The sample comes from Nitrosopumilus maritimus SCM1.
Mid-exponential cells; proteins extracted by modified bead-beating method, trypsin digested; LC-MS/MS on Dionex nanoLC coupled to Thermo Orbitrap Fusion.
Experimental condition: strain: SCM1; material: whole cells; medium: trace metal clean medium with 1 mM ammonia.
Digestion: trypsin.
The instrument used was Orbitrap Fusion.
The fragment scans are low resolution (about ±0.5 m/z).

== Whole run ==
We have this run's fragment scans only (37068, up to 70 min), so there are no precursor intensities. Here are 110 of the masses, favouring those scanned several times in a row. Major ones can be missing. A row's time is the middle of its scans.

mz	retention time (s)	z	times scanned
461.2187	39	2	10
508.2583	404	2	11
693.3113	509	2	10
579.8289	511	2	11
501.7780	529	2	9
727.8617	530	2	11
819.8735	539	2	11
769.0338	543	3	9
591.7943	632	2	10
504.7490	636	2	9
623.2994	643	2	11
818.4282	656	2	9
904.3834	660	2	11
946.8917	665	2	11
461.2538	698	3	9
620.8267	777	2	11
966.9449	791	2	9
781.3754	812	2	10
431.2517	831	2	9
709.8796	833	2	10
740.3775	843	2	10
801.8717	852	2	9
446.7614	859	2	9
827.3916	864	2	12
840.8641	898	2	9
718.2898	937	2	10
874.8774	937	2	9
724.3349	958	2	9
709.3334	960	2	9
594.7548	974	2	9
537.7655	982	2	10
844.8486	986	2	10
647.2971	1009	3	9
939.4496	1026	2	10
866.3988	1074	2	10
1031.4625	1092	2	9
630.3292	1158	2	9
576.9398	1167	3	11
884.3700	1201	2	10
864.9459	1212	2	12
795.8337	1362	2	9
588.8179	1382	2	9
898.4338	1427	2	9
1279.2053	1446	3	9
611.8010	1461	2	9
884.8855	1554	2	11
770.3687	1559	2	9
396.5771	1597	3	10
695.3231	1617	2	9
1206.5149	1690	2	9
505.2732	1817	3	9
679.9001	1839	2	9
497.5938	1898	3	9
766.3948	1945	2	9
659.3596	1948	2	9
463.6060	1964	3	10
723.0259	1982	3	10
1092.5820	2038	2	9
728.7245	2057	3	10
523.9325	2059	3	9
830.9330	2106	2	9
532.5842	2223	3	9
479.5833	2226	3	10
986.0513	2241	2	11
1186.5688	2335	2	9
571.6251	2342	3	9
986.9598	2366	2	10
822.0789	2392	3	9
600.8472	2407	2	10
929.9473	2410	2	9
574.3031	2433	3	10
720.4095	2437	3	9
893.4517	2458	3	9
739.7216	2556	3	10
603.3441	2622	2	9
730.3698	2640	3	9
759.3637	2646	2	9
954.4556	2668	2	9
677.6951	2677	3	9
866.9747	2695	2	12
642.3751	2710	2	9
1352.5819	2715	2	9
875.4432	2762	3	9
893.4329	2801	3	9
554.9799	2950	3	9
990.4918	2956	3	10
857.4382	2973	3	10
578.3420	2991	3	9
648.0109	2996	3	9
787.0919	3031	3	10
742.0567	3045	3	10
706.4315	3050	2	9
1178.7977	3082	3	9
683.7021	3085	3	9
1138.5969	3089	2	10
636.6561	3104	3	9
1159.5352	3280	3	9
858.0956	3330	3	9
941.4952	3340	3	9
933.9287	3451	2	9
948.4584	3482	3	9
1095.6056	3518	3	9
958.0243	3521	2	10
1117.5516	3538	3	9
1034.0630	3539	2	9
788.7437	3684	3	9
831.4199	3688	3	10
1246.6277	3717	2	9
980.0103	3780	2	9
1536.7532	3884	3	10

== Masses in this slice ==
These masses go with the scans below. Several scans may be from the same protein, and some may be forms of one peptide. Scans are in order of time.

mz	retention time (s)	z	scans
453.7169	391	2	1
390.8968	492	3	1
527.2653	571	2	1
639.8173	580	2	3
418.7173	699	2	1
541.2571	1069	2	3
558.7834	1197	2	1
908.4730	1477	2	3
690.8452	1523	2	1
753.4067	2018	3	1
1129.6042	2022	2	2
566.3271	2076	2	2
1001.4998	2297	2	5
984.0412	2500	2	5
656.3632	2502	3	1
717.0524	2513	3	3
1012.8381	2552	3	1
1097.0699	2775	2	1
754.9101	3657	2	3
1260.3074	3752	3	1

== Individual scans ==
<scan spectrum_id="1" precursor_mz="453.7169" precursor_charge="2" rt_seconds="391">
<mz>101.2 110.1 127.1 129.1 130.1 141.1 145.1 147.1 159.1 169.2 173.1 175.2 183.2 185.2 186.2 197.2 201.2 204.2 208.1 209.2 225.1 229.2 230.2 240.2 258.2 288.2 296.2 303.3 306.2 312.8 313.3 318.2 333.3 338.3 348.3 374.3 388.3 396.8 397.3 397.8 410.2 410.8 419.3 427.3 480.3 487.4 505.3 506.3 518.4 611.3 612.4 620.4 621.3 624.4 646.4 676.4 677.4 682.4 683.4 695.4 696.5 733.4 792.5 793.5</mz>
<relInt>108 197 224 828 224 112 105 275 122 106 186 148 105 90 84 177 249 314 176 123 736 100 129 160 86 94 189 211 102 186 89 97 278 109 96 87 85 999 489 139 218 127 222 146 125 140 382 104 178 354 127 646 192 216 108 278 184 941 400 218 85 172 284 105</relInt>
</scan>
Marked peaks: 175.2 (y1); 480.3 (y4); 611.3 (y5); 682.4 (y6); 225.1 (b2); 296.2 (b3); 427.3 (b4); 197.2 (a2); 110.1 (imm H); 612.4 (y5 iso1); 683.4 (y6 iso1)
Call: SHAMTGFR
ID confidence: fairly confident, 85%
Could also be: other - doubtful, 15%

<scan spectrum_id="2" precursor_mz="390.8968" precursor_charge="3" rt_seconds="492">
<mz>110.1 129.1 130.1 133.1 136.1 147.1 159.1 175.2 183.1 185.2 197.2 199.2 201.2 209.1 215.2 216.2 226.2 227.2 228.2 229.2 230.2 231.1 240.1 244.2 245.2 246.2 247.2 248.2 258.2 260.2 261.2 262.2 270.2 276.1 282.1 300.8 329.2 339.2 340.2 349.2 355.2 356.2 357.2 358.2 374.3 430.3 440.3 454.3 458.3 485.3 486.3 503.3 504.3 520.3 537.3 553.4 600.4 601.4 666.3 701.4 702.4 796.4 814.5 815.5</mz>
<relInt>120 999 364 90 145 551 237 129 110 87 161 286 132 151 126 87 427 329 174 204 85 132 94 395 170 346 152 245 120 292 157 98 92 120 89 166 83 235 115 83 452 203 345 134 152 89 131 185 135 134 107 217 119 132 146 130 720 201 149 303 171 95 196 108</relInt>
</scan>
Marked peaks: 147.1 (y1); 246.2 (y2); 374.3 (y3); 503.3 (y4); 600.4 (y5); 300.8 (y5++); 701.4 (y6); 814.5 (y7); 229.2 (b2); 357.2 (b3); 129.1 (y1-H2O); 485.3 (y4-H2O); 339.2 (b3-H2O); 553.4 (b5-H2O); 201.2 (a2); 329.2 (a3); 601.4 (y5 iso1); 702.4 (y6 iso1); 815.5 (y7 iso1)
Call: IDKLTPEQVK
ID confidence: confident, 99%

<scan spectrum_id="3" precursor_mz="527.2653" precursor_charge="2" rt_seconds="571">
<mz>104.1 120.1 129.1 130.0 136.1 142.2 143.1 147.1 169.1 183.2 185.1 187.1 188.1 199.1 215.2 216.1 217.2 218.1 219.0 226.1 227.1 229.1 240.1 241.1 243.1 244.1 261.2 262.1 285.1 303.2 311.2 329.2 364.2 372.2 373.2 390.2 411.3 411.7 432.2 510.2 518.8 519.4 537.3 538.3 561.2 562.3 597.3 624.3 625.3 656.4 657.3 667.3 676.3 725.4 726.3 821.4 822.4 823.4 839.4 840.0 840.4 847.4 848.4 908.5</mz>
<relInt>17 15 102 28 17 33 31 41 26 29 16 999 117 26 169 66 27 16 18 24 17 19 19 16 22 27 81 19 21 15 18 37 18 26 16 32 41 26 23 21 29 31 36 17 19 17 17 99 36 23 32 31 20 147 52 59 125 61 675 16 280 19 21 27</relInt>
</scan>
Marked peaks: 147.1 (y1); 261.2 (y2); 390.2 (y3); 537.3 (y4); 624.3 (y5); 725.4 (y6); 839.4 (y7); 215.2 (b2); 329.2 (b3); 129.1 (y1-H2O); 243.1 (y2-H2O); 244.1 (y2-NH3); 372.2 (y3-H2O); 519.4 (y4-H2O); 821.4 (y7-H2O); 822.4 (y7-NH3); 187.1 (a2); 120.1 (imm F); 538.3 (y4 iso1); 625.3 (y5 iso1); 726.3 (y6 iso1); 823.4 (y7-NH3 iso1)
Call: TINTSFENK
ID confidence: confident, 99%

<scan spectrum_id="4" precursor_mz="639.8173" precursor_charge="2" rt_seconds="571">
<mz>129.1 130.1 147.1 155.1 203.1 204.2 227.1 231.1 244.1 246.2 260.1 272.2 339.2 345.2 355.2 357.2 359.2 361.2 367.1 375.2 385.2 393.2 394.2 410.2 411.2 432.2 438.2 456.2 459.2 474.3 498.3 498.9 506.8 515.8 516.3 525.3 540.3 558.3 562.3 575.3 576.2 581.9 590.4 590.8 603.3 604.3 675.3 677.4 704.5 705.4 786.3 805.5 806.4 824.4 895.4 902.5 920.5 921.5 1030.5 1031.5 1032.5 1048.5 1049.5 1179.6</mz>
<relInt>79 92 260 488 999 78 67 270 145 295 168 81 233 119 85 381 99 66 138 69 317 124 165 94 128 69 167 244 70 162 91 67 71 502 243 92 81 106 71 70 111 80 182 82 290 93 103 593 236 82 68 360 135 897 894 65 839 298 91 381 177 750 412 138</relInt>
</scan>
Marked peaks: 147.1 (y1); 246.2 (y2); 345.2 (y3); 603.3 (y5); 704.5 (y6); 805.5 (y7); 920.5 (y8); 1048.5 (y9); 1179.6 (y10); 590.4 (y10++); 231.1 (b2); 359.2 (b3); 575.3 (b5); 129.1 (y1-H2O); 130.1 (y1-NH3); 902.5 (y8-H2O); 1030.5 (y9-H2O); 1031.5 (y9-NH3); 456.2 (b4-H2O); 558.3 (b5-NH3); 203.1 (a2); 474.3 (y4 or b4); 604.3 (y5 iso1); 705.4 (y6 iso1); 806.4 (y7 iso1); 921.5 (y8 iso1); 1032.5 (y9-NH3 iso1); 1049.5 (y9 iso1)
Call: VMQDTTEEVVK
ID confidence: confident, 99%

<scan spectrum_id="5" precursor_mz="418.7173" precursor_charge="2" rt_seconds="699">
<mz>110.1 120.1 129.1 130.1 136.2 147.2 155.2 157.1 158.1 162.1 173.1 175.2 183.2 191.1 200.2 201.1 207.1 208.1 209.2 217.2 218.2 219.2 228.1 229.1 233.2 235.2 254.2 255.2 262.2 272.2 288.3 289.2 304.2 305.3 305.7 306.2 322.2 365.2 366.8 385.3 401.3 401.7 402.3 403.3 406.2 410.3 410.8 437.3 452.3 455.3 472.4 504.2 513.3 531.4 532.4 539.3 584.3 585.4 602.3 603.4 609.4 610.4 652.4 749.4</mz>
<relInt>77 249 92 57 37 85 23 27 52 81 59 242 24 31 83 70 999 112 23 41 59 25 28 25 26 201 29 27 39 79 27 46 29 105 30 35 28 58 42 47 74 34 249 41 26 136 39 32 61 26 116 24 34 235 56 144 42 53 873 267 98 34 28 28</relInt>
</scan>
Marked peaks: 175.2 (y1); 289.2 (y2); 402.3 (y3); 531.4 (y4); 602.3 (y5); 749.4 (y6); 235.2 (b2); 306.2 (b3); 157.1 (y1-H2O); 158.1 (y1-NH3); 272.2 (y2-NH3); 385.3 (y3-NH3); 513.3 (y4-H2O); 584.3 (y5-H2O); 585.4 (y5-NH3); 217.2 (b2-H2O); 288.3 (b3-H2O); 207.1 (a2); 120.1 (imm F); 403.3 (y3 iso1); 532.4 (y4 iso1); 603.4 (y5 iso1)
Call: SFAELNR
ID confidence: confident, 99%

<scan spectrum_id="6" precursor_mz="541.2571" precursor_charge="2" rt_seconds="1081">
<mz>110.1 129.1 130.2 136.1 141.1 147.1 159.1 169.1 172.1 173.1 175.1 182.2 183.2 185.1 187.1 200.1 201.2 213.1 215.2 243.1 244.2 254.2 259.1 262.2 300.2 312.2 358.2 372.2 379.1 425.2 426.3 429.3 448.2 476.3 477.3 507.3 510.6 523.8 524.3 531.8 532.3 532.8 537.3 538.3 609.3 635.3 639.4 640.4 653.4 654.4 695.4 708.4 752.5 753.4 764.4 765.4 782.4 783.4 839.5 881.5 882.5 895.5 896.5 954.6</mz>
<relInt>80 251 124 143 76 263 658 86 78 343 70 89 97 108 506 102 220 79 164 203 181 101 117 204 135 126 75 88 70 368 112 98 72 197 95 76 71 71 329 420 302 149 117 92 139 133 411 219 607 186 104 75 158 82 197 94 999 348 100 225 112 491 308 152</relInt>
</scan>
Marked peaks: 147.1 (y1); 262.2 (y2); 425.2 (y3); 524.3 (y4); 653.4 (y5); 782.4 (y6); 895.5 (y7); 448.2 (y7++); 187.1 (b2); 300.2 (b3); 429.3 (b4); 129.1 (y1-H2O); 507.3 (y4-NH3); 635.3 (y5-H2O); 764.4 (y6-H2O); 169.1 (b2-H2O); 639.4 (b6-H2O); 159.1 (a2); 531.8 (p-H2O++); 136.1 (imm Y); 426.3 (y3 iso1); 640.4 (b6-H2O iso1); 654.4 (y5 iso1); 783.4 (y6 iso1); 896.5 (y7 iso1)
Call: DALEEVYDK
ID confidence: confident, 99%

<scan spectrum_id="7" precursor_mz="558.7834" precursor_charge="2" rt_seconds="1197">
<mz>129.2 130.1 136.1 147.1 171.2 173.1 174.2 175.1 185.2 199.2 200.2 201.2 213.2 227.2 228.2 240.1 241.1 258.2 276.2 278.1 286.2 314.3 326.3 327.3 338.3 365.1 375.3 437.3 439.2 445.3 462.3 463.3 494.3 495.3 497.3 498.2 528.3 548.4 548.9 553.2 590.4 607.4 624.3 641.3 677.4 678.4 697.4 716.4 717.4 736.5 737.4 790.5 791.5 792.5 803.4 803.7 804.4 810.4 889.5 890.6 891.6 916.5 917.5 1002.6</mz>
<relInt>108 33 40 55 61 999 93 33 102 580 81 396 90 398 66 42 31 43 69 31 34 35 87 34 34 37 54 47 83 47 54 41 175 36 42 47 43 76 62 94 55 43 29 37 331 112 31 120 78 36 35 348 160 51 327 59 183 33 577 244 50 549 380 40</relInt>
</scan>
Marked peaks: 147.1 (y1); 276.2 (y2); 439.2 (y3); 553.2 (y4); 716.4 (y5); 803.4 (y6); 916.5 (y7); 201.2 (b2); 314.3 (b3); 678.4 (b6); 129.2 (y1-H2O); 258.2 (y2-H2O); 173.1 (a2); 286.2 (a3); 136.1 (imm Y); 917.5 (y7 iso1)
Call: SILSYNYEK
ID confidence: confident, 99%

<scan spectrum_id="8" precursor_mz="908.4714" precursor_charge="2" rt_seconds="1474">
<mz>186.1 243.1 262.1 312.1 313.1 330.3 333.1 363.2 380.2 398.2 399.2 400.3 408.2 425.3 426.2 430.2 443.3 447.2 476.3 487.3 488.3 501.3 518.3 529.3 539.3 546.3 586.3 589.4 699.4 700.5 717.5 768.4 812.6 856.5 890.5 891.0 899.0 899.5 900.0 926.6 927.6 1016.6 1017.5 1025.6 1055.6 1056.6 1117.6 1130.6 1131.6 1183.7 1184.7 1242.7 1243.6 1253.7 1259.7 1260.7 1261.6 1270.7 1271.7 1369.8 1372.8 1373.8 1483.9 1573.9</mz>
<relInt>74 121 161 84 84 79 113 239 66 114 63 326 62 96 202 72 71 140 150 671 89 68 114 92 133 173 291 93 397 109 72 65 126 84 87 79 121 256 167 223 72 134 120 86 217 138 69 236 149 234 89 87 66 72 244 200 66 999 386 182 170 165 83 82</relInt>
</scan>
Marked peaks: 400.3 (y4); 487.3 (y5); 586.3 (y6); 699.4 (y7); 812.6 (y8); 926.6 (y9); 1055.6 (y10); 1183.7 (y11); 1270.7 (y12); 1369.8 (y13); 1483.9 (y14); 262.1 (b2); 333.1 (b3); 447.2 (b4); 546.3 (b5); 890.5 (b8); 1117.6 (b10); 1253.7 (y12-NH3); 430.2 (b4-NH3); 529.3 (b5-NH3); 518.3 (a5); 899.5 (p-H2O++); 488.3 (y5 iso1); 700.5 (y7 iso1); 927.6 (y9 iso1); 1056.6 (y10 iso1); 1184.7 (y11 iso1); 1271.7 (y12 iso1)
Call: FNANVSQENIIVSPGAR
ID confidence: confident, 99%

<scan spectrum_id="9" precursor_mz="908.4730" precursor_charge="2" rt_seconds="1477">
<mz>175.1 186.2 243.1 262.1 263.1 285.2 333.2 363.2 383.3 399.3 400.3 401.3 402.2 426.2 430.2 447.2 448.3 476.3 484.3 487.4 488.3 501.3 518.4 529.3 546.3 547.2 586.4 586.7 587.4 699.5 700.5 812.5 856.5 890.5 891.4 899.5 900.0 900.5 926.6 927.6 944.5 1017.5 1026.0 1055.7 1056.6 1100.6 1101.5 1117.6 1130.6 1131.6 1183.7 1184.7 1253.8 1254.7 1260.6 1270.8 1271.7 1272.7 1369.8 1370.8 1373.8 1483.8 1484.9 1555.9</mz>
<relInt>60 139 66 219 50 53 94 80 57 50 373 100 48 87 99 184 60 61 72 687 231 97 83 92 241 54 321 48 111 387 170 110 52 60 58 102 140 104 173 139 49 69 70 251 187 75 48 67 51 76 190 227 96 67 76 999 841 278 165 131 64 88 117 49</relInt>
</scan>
The same precursor as scan 8 and at about the same time. The peaks in common include that scan's y7, y8, y9, y10, y11, y12, y13 and y14.
Marked peaks: 175.1 (y1); 400.3 (y4); 487.4 (y5); 586.4 (y6); 699.5 (y7); 812.5 (y8); 926.6 (y9); 1055.7 (y10); 1183.7 (y11); 1270.8 (y12); 1369.8 (y13); 1483.8 (y14); 262.1 (b2); 333.2 (b3); 447.2 (b4); 546.3 (b5); 890.5 (b8); 1117.6 (b10); 285.2 (y3-H2O); 383.3 (y4-NH3); 1253.8 (y12-NH3); 430.2 (b4-NH3); 529.3 (b5-NH3); 1100.6 (b10-NH3); 518.4 (a5); 899.5 (p-H2O++); 401.3 (y4 iso1); 448.3 (b4 iso1); 488.3 (y5 iso1); 547.2 (b5 iso1); 700.5 (y7 iso1); 1056.6 (y10 iso1); 1101.5 (b10-NH3 iso1); 1254.7 (y12-NH3 iso1); 1271.7 (y12 iso1); 1370.8 (y13 iso1)
Call: FNANVSQENIIVSPGAR
ID confidence: confident, 99%

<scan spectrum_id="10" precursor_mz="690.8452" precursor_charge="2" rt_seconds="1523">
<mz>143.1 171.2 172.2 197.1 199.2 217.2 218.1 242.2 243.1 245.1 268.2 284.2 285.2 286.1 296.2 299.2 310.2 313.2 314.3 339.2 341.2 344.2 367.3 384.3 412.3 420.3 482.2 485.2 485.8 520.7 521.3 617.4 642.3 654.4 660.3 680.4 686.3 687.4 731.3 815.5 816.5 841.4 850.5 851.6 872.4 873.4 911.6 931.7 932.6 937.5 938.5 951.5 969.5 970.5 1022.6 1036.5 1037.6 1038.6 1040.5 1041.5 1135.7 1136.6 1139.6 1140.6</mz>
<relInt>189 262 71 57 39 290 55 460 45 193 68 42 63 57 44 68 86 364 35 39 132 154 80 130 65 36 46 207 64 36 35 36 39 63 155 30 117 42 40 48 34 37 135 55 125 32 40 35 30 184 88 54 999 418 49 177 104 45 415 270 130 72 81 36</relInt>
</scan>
Marked peaks: 310.2 (y2); 482.2 (y4); 686.3 (y6); 815.5 (y7); 872.4 (y8); 969.5 (y9); 485.2 (y9++); 1040.5 (y10); 1139.6 (y11); 171.2 (b2); 242.2 (b3); 341.2 (b4); 412.3 (b5); 951.5 (y9-H2O); 1022.6 (y10-H2O); 143.1 (a2); 313.2 (a4); 384.3 (a5); 687.4 (y6 iso1); 873.4 (y8 iso1); 970.5 (y9 iso1); 1041.5 (y10 iso1); 1140.6 (y11 iso1)
Call: GLAVAPGEGFGDYK
ID confidence: confident, 99%

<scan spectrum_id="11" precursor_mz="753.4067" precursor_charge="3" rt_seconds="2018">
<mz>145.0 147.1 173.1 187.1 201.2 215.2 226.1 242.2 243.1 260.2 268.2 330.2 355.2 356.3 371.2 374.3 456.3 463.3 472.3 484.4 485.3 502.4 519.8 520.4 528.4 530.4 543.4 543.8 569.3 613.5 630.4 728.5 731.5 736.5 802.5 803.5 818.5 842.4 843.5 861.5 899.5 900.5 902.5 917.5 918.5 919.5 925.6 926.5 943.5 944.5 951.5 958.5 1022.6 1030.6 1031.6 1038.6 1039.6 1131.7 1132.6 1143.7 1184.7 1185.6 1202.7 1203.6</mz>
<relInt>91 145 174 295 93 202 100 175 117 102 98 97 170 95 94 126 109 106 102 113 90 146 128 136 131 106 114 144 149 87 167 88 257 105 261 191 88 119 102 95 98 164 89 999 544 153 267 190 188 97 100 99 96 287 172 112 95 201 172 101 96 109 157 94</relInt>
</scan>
Marked peaks: 147.1 (y1); 374.3 (y3); 502.4 (y4); 630.4 (y5); 731.5 (y6); 802.5 (y7); 917.5 (y8); 1030.6 (y9); 1131.7 (y10); 1202.7 (y11); 173.1 (b2); 842.4 (b8); 899.5 (y8-H2O); 900.5 (y8-NH3); 1185.6 (y11-NH3); 355.2 (b4-H2O); 519.8 (b10-H2O++); 145.0 (a2); 242.2 (b3-H2O or y2-H2O); 260.2 (b3 or y2); 943.5 (b9 or y17++); 918.5 (y8 iso1); 1031.6 (y9 iso1); 1132.6 (y10 iso1); 1203.6 (y11 iso1)
Call: ATSIQNQVTLATIDATQQNIK
ID confidence: confident, 99%

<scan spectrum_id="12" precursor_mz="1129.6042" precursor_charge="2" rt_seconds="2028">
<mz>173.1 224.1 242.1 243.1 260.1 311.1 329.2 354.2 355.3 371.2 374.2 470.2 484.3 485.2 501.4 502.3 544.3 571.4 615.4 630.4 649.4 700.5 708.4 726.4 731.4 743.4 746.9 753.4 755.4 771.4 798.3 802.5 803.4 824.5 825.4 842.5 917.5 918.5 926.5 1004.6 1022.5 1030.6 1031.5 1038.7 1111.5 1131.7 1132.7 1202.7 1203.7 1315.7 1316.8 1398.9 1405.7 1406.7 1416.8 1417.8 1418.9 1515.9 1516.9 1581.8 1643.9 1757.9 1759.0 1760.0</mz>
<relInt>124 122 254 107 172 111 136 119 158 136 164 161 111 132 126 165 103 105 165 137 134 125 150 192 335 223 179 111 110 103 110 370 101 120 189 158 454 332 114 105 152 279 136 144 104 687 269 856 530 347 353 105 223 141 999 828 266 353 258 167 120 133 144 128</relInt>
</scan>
Same neutral mass as scan 11, in a different charge state and at about the same time. Shared peaks include scan 11's y4, y5, y6, y7, y8, y9, y10 and y11.
Marked peaks: 374.2 (y3); 502.3 (y4); 630.4 (y5); 731.4 (y6); 802.5 (y7); 917.5 (y8); 1030.6 (y9); 1131.7 (y10); 1202.7 (y11); 1315.7 (y12); 1416.8 (y13); 1515.9 (y14); 1643.9 (y15); 1757.9 (y16); 173.1 (b2); 501.4 (b5); 615.4 (b6); 743.4 (b7); 842.5 (b8); 485.2 (y4-NH3); 649.4 (y12-H2O++); 1398.9 (y13-H2O); 242.1 (b3-H2O); 355.3 (b4-H2O); 726.4 (b7-NH3); 824.5 (b8-H2O); 825.4 (b8-NH3); 926.5 (b9-NH3); 1038.7 (b10-H2O); 260.1 (b3 or y2); 484.3 (y4-H2O or b5-NH3); 803.4 (y7 iso1); 918.5 (y8 iso1); 1031.5 (y9 iso1); 1132.7 (y10 iso1); 1203.7 (y11 iso1); 1316.8 (y12 iso1); 1417.8 (y13 iso1); 1516.9 (y14 iso1); 1759.0 (y16 iso1)
Call: ATSIQNQVTLATIDATQQNIK
ID confidence: confident, 99%

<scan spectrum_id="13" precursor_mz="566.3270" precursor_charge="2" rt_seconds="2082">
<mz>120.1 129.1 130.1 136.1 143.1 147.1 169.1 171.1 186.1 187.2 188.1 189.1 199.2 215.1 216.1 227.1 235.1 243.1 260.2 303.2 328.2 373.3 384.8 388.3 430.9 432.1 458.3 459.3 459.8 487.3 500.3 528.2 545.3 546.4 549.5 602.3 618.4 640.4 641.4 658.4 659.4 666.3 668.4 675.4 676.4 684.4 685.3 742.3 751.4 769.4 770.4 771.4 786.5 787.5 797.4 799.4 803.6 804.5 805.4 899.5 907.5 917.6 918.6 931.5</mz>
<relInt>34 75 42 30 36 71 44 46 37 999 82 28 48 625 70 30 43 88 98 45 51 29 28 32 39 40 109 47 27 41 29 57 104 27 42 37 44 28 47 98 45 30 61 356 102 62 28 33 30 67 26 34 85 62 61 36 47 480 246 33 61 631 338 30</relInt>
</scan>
Marked peaks: 147.1 (y1); 260.2 (y2); 373.3 (y3); 487.3 (y4); 618.4 (y5); 675.4 (y6); 804.5 (y7); 917.6 (y8); 215.1 (b2); 328.2 (b3); 129.1 (y1-H2O); 243.1 (y2-NH3); 658.4 (y6-NH3); 786.5 (y7-H2O); 899.5 (y8-H2O); 742.3 (b7-NH3); 187.2 (a2); 659.4 (y6-NH3 iso1); 676.4 (y6 iso1); 805.4 (y7 iso1); 918.6 (y8 iso1)
Call: TLIEGMNILK
ID confidence: confident, 99%

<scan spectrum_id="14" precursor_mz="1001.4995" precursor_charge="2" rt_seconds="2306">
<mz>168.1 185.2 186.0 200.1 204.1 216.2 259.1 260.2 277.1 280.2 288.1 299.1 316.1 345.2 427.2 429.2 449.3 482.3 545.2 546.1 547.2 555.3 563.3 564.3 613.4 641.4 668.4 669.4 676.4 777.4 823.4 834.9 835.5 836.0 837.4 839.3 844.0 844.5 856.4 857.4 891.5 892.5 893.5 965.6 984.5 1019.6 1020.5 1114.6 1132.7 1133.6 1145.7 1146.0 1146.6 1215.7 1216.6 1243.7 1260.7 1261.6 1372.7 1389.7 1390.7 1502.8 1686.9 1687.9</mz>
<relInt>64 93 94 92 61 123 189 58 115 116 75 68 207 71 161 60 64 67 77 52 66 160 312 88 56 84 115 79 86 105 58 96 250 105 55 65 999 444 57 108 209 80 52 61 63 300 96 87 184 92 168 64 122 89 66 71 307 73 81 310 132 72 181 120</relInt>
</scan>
Marked peaks: 449.3 (y4); 563.3 (y5); 676.4 (y6); 777.4 (y7); 891.5 (y8); 1019.6 (y9); 1132.7 (y10); 1260.7 (y11); 1389.7 (y12); 1502.8 (y13); 1686.9 (y15); 844.0 (y15++); 316.1 (b2); 613.4 (b5); 345.2 (y3-NH3); 545.2 (y5-H2O); 1114.6 (y10-H2O); 1243.7 (y11-NH3); 1372.7 (y12-NH3); 834.9 (y15-H2O++); 299.1 (b2-NH3); 482.3 (b4-H2O); 965.6 (b8-H2O); 288.1 (a2); 564.3 (y5 iso1); 892.5 (y8 iso1); 1020.5 (y9 iso1); 1133.6 (y10 iso1); 1261.6 (y11 iso1); 1390.7 (y12 iso1); 1687.9 (y15 iso1)
Call: WEPSIEQIQNTINSNTK
ID confidence: confident, 99%

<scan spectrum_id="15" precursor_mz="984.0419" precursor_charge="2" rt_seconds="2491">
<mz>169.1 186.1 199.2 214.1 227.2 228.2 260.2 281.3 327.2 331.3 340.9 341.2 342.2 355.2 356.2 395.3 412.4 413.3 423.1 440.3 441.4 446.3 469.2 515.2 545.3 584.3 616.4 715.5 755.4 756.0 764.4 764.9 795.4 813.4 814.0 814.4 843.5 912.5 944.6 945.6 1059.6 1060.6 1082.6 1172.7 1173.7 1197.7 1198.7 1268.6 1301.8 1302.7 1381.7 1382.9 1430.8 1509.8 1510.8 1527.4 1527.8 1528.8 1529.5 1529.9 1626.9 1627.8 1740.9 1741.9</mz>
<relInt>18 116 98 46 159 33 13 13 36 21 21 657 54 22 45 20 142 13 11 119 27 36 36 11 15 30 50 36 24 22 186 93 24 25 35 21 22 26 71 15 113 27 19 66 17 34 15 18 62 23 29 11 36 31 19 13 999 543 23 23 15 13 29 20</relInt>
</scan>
Marked peaks: 260.2 (y2); 331.3 (y3); 446.3 (y4); 545.3 (y5); 616.4 (y6); 715.5 (y7); 843.5 (y8); 944.6 (y9); 1059.6 (y10); 1172.7 (y11); 1301.8 (y12); 1430.8 (y13); 1527.8 (y14); 764.4 (y14++); 814.0 (y15++); 1740.9 (y16); 227.2 (b2); 341.2 (b3); 440.3 (b4); 795.4 (b7); 1509.8 (y14-H2O); 755.4 (y14-H2O++); 199.2 (a2); 412.4 (a4); 441.4 (b4 iso1); 945.6 (y9 iso1); 1060.6 (y10 iso1); 1173.7 (y11 iso1); 1302.7 (y12 iso1); 1528.8 (y14 iso1); 1741.9 (y16 iso1)
Call: IINVPEEIDTQVAVDALK
ID confidence: confident, 99%

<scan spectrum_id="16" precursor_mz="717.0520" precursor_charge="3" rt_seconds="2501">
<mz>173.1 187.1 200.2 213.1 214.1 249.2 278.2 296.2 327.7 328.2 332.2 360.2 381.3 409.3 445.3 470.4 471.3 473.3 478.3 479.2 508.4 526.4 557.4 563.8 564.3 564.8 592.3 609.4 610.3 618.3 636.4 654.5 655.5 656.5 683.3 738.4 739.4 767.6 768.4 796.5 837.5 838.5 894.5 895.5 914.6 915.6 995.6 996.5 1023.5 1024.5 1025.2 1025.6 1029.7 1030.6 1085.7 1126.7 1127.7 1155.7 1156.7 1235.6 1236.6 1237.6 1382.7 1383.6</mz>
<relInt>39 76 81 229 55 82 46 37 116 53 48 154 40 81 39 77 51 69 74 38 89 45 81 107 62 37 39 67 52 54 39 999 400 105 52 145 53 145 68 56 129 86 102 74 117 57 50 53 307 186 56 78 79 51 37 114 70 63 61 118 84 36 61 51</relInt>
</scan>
Marked peaks: 557.4 (y5); 654.5 (y6); 327.7 (y6++); 767.6 (y7); 914.6 (y8); 1029.7 (y9); 1126.7 (y10); 563.8 (y10++); 478.3 (b4); 609.4 (b5); 738.4 (b6); 837.5 (b7); 894.5 (b8); 1023.5 (b9); 1235.6 (b11); 618.3 (b11++); 1382.7 (b12); 636.4 (y6-H2O); 592.3 (b5-NH3); 200.2 (a2); 655.5 (y6 iso1); 768.4 (y7 iso1); 838.5 (b7 iso1); 895.5 (b8 iso1); 915.6 (y8 iso1); 1024.5 (b9 iso1); 1030.6 (y9 iso1); 1127.7 (y10 iso1); 1236.6 (b11 iso1); 1383.6 (b12 iso1)
Call: NIIHMEVGEPDFLPPTIVK
ID confidence: confident, 99%

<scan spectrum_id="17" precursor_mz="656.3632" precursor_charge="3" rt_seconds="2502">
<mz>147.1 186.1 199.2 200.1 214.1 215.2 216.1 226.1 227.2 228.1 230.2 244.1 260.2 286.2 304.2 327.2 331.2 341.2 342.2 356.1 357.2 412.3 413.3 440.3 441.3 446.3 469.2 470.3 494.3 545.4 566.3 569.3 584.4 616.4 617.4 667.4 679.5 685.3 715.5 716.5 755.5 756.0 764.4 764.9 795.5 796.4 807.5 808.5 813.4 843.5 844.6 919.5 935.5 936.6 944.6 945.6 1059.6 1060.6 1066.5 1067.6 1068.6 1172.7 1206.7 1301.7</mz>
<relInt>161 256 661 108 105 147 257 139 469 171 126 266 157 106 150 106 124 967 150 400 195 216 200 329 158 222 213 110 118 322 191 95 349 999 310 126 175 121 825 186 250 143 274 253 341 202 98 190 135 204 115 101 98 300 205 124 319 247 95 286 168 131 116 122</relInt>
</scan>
The same neutral mass as scan 15, at another charge and at about the same time. Recurring here: that scan's y6, y7, y8, y9, y10, y11, y12 and y14++.
Marked peaks: 147.1 (y1); 260.2 (y2); 331.2 (y3); 446.3 (y4); 545.4 (y5); 616.4 (y6); 715.5 (y7); 843.5 (y8); 944.6 (y9); 1059.6 (y10); 1172.7 (y11); 1301.7 (y12); 764.4 (y14++); 227.2 (b2); 341.2 (b3); 440.3 (b4); 795.5 (b7); 755.5 (y14-H2O++); 667.4 (b12-H2O++); 199.2 (a2); 412.3 (a4); 617.4 (y6 iso1); 716.5 (y7 iso1); 796.4 (b7 iso1); 844.6 (y8 iso1); 945.6 (y9 iso1); 1060.6 (y10 iso1)
Call: IINVPEEIDTQVAVDALK
ID confidence: confident, 99%

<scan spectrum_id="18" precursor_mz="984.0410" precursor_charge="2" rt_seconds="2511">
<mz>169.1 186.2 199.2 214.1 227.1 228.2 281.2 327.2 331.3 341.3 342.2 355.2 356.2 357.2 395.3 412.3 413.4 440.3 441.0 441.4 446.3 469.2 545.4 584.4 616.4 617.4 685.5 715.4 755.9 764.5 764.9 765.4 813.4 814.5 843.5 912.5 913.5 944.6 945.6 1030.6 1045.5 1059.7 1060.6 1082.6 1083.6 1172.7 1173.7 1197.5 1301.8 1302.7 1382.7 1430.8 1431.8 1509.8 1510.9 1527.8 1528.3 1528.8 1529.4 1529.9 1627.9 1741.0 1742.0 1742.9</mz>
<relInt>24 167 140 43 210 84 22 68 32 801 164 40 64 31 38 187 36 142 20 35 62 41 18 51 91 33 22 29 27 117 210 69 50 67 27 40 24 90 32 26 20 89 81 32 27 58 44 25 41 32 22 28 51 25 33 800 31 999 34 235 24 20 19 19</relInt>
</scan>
Same neutral mass as scan 17, at another charge and at about the same time. The peaks in common include that scan's y6, y7, y8, y9, y10, y11, y12 and y14++.
Marked peaks: 331.3 (y3); 446.3 (y4); 545.4 (y5); 616.4 (y6); 715.4 (y7); 843.5 (y8); 944.6 (y9); 1059.7 (y10); 1172.7 (y11); 1301.8 (y12); 1430.8 (y13); 1527.8 (y14); 764.5 (y14++); 1741.0 (y16); 227.1 (b2); 341.3 (b3); 440.3 (b4); 1509.8 (y14-H2O); 1510.9 (y14-NH3); 199.2 (a2); 412.3 (a4); 617.4 (y6 iso1); 945.6 (y9 iso1); 1173.7 (y11 iso1); 1302.7 (y12 iso1); 1742.0 (y16 iso1)
Call: IINVPEEIDTQVAVDALK
ID confidence: confident, 99%

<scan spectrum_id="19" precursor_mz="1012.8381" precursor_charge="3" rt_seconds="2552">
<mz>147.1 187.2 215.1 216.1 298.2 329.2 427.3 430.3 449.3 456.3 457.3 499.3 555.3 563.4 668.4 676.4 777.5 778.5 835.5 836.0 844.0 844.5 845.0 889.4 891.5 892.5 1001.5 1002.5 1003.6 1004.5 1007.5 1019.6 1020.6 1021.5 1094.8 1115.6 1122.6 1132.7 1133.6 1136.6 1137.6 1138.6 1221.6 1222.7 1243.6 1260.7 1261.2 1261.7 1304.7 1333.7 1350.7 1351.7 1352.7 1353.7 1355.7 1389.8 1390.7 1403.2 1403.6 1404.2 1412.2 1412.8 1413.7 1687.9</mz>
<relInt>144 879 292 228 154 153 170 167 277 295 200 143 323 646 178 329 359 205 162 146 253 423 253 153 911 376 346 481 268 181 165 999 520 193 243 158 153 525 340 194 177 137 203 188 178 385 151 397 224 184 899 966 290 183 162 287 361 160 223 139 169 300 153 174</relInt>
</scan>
Relative to scan 14, this peptide measures about 1034.51 Da heavier. Shared peaks include scan 14's y6, y7, y8, y9, y10, y11, y12 and y15++. Moved by the same mass: that scan's b2 to 1350.7 (b11 here).
Marked peaks: 147.1 (y1); 449.3 (y4); 563.4 (y5); 676.4 (y6); 777.5 (y7); 891.5 (y8); 1019.6 (y9); 1132.7 (y10); 1260.7 (y11); 1389.8 (y12); 844.0 (y15++); 1001.5 (y17++); 1122.6 (y19++); 215.1 (b2); 329.2 (b3); 430.3 (b4); 1221.6 (b10); 1350.7 (b11); 1002.5 (y9-NH3); 1115.6 (y10-NH3); 1243.6 (y11-NH3); 499.3 (b5-H2O); 1333.7 (b11-NH3); 187.2 (a2); 889.4 (b8-H2O or b15++); 778.5 (y7 iso1); 892.5 (y8 iso1); 1003.6 (y9-NH3 iso1); 1020.6 (y9 iso1); 1133.6 (y10 iso1); 1222.7 (b10 iso1)
Call: TINTSFENKWEPSIEQIQNTINSNTK
ID confidence: confident, 99%

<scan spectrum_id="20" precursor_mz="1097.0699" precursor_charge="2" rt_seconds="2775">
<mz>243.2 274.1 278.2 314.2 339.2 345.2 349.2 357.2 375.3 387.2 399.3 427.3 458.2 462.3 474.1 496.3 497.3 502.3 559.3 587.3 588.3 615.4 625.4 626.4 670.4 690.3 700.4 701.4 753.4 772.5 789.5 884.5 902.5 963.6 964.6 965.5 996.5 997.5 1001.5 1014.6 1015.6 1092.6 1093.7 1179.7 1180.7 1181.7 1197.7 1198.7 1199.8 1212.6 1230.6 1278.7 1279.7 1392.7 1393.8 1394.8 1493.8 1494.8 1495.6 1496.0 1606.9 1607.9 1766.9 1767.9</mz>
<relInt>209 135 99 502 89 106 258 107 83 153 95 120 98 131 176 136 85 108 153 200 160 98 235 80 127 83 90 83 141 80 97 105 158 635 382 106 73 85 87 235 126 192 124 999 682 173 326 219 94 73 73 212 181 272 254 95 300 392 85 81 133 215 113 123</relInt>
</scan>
Marked peaks: 278.2 (y2); 349.2 (y3); 462.3 (y4); 625.4 (y5); 753.4 (y6); 963.6 (y8); 1092.6 (y9); 1179.7 (y10); 1278.7 (y11); 1392.7 (y12); 1493.8 (y13); 1606.9 (y14); 1766.9 (y15); 243.2 (b2); 314.2 (b3); 427.3 (b4); 587.3 (b5); 700.4 (b6); 1014.6 (b9); 1230.6 (b11); 996.5 (b9-H2O); 997.5 (b9-NH3); 1212.6 (b11-H2O); 399.3 (a4); 559.3 (a5); 626.4 (y5 iso1); 964.6 (y8 iso1); 1015.6 (b9 iso1); 1093.7 (y9 iso1); 1180.7 (y10 iso1); 1279.7 (y11 iso1); 1393.8 (y12 iso1); 1767.9 (y15 iso1)
Call: LEALC(+57.02)LTNVSEPIQYIAMK
ID confidence: confident, 99%

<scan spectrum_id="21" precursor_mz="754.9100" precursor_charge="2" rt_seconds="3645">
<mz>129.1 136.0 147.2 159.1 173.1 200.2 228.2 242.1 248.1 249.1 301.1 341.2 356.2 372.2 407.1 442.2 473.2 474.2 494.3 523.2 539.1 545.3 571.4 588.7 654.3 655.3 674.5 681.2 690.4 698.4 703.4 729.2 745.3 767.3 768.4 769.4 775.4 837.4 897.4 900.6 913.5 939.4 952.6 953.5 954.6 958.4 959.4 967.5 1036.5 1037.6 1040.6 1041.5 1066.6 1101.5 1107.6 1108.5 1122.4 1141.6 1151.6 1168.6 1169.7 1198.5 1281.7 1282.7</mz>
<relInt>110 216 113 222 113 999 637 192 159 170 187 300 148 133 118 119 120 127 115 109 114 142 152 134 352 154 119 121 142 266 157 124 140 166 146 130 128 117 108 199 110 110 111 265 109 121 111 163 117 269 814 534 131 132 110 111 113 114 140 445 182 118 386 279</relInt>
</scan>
Marked peaks: 147.2 (y1); 248.1 (y2); 654.3 (y6); 767.3 (y7); 953.5 (y8); 1040.6 (y9); 1168.6 (y10); 1281.7 (y11); 228.2 (b2); 341.2 (b3); 129.1 (y1-H2O); 1151.6 (y10-NH3); 837.4 (b7-H2O); 200.2 (a2); 159.1 (imm W); 655.3 (y6 iso1); 954.6 (y8 iso1); 1041.5 (y9 iso1); 1169.7 (y10 iso1); 1282.7 (y11 iso1)
Call: NILQSWISAFTTK
ID confidence: confident, 99%

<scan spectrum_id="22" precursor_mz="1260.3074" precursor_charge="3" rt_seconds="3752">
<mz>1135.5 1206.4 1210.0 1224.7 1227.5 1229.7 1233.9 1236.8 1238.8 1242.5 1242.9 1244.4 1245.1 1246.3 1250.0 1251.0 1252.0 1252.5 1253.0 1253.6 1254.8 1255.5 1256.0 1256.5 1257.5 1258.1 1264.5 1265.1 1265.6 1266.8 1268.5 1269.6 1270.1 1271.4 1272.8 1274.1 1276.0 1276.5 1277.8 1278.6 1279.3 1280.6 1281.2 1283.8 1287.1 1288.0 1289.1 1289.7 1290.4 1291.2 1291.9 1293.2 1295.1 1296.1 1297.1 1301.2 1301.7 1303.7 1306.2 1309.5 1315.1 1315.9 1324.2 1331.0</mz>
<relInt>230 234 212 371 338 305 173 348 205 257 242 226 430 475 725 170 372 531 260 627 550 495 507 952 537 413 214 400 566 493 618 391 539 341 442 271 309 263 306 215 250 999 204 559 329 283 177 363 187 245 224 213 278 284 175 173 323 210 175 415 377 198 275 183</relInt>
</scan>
Marked peaks: -
Call: TSVPQYHQAITNVQQEFIQAYENIADSTLTLQK
ID confidence: tentative, 60%
Could also be: other - tentative, 40%

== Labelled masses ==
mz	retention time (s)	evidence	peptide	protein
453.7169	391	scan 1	SHAMTGFR	Aminotransferase (A9A229)
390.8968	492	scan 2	IDKLTPEQVK	Adenosylhomocysteinase (A9A2E9)
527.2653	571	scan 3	TINTSFENK	Aminotransferase (A9A229)
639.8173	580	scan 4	VMQDTTEEVVK	Phasin family protein (A9A3F6)
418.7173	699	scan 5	SFAELNR	Phasin family protein (A9A3F6)
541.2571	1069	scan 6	DALEEVYDK	Aminotransferase (A9A229)
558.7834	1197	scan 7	SILSYNYEK	Aminotransferase (A9A229)
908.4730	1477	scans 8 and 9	FNANVSQENIIVSPGAR	Aminotransferase (A9A229)
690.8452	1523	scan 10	GLAVAPGEGFGDYK	Aminotransferase (A9A229)
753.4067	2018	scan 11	ATSIQNQVTLATIDATQQNIK	Phasin family protein (A9A3F6)
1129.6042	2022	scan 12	ATSIQNQVTLATIDATQQNIK	Phasin family protein (A9A3F6)
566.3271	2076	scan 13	TLIEGMNILK	Aminotransferase (A9A229)
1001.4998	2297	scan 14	WEPSIEQIQNTINSNTK	Aminotransferase (A9A229)
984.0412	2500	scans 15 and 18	IINVPEEIDTQVAVDALK	Adenosylhomocysteinase (A9A2E9)
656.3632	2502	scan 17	IINVPEEIDTQVAVDALK	Adenosylhomocysteinase (A9A2E9)
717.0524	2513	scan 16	NIIHMEVGEPDFLPPTIVK	Aminotransferase (A9A229)
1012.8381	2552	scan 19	TINTSFENKWEPSIEQIQNTINSNTK	Aminotransferase (A9A229)
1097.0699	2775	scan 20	LEALC(+57.02)LTNVSEPIQYIAMK	Aminotransferase (A9A229)
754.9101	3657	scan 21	NILQSWISAFTTK	Phasin family protein (A9A3F6)
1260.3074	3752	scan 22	TSVPQYHQAITNVQQEFIQAYENIADSTLTLQK (uncertain)	Phasin family protein (A9A3F6), if the peptide is right

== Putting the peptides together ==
- Scans 1, 3, 6, 7, 8, 9, 10, 13, 14, 16, 19 and 20: 11 peptides of Aminotransferase (Nmar_0546, A9A229). These scans cover residues 108-135, 161-177, 217-242, 292-300, 310-317, 334-352, 414-427 and 440-449 of its 456 residues.
- Scans 2, 15, 17 and 18: 2 peptides of Adenosylhomocysteinase (Nmar_0964, A9A2E9). These scans cover residues 376-393 and 399-408 of its 413 residues.
- Scans 4, 5, 11, 12 and 21: 4 peptides of Phasin family protein (Nmar_0992, A9A3F6). These scans cover residues 82-113 and 121-140 of its 142 residues. Scan 22 may belong here too.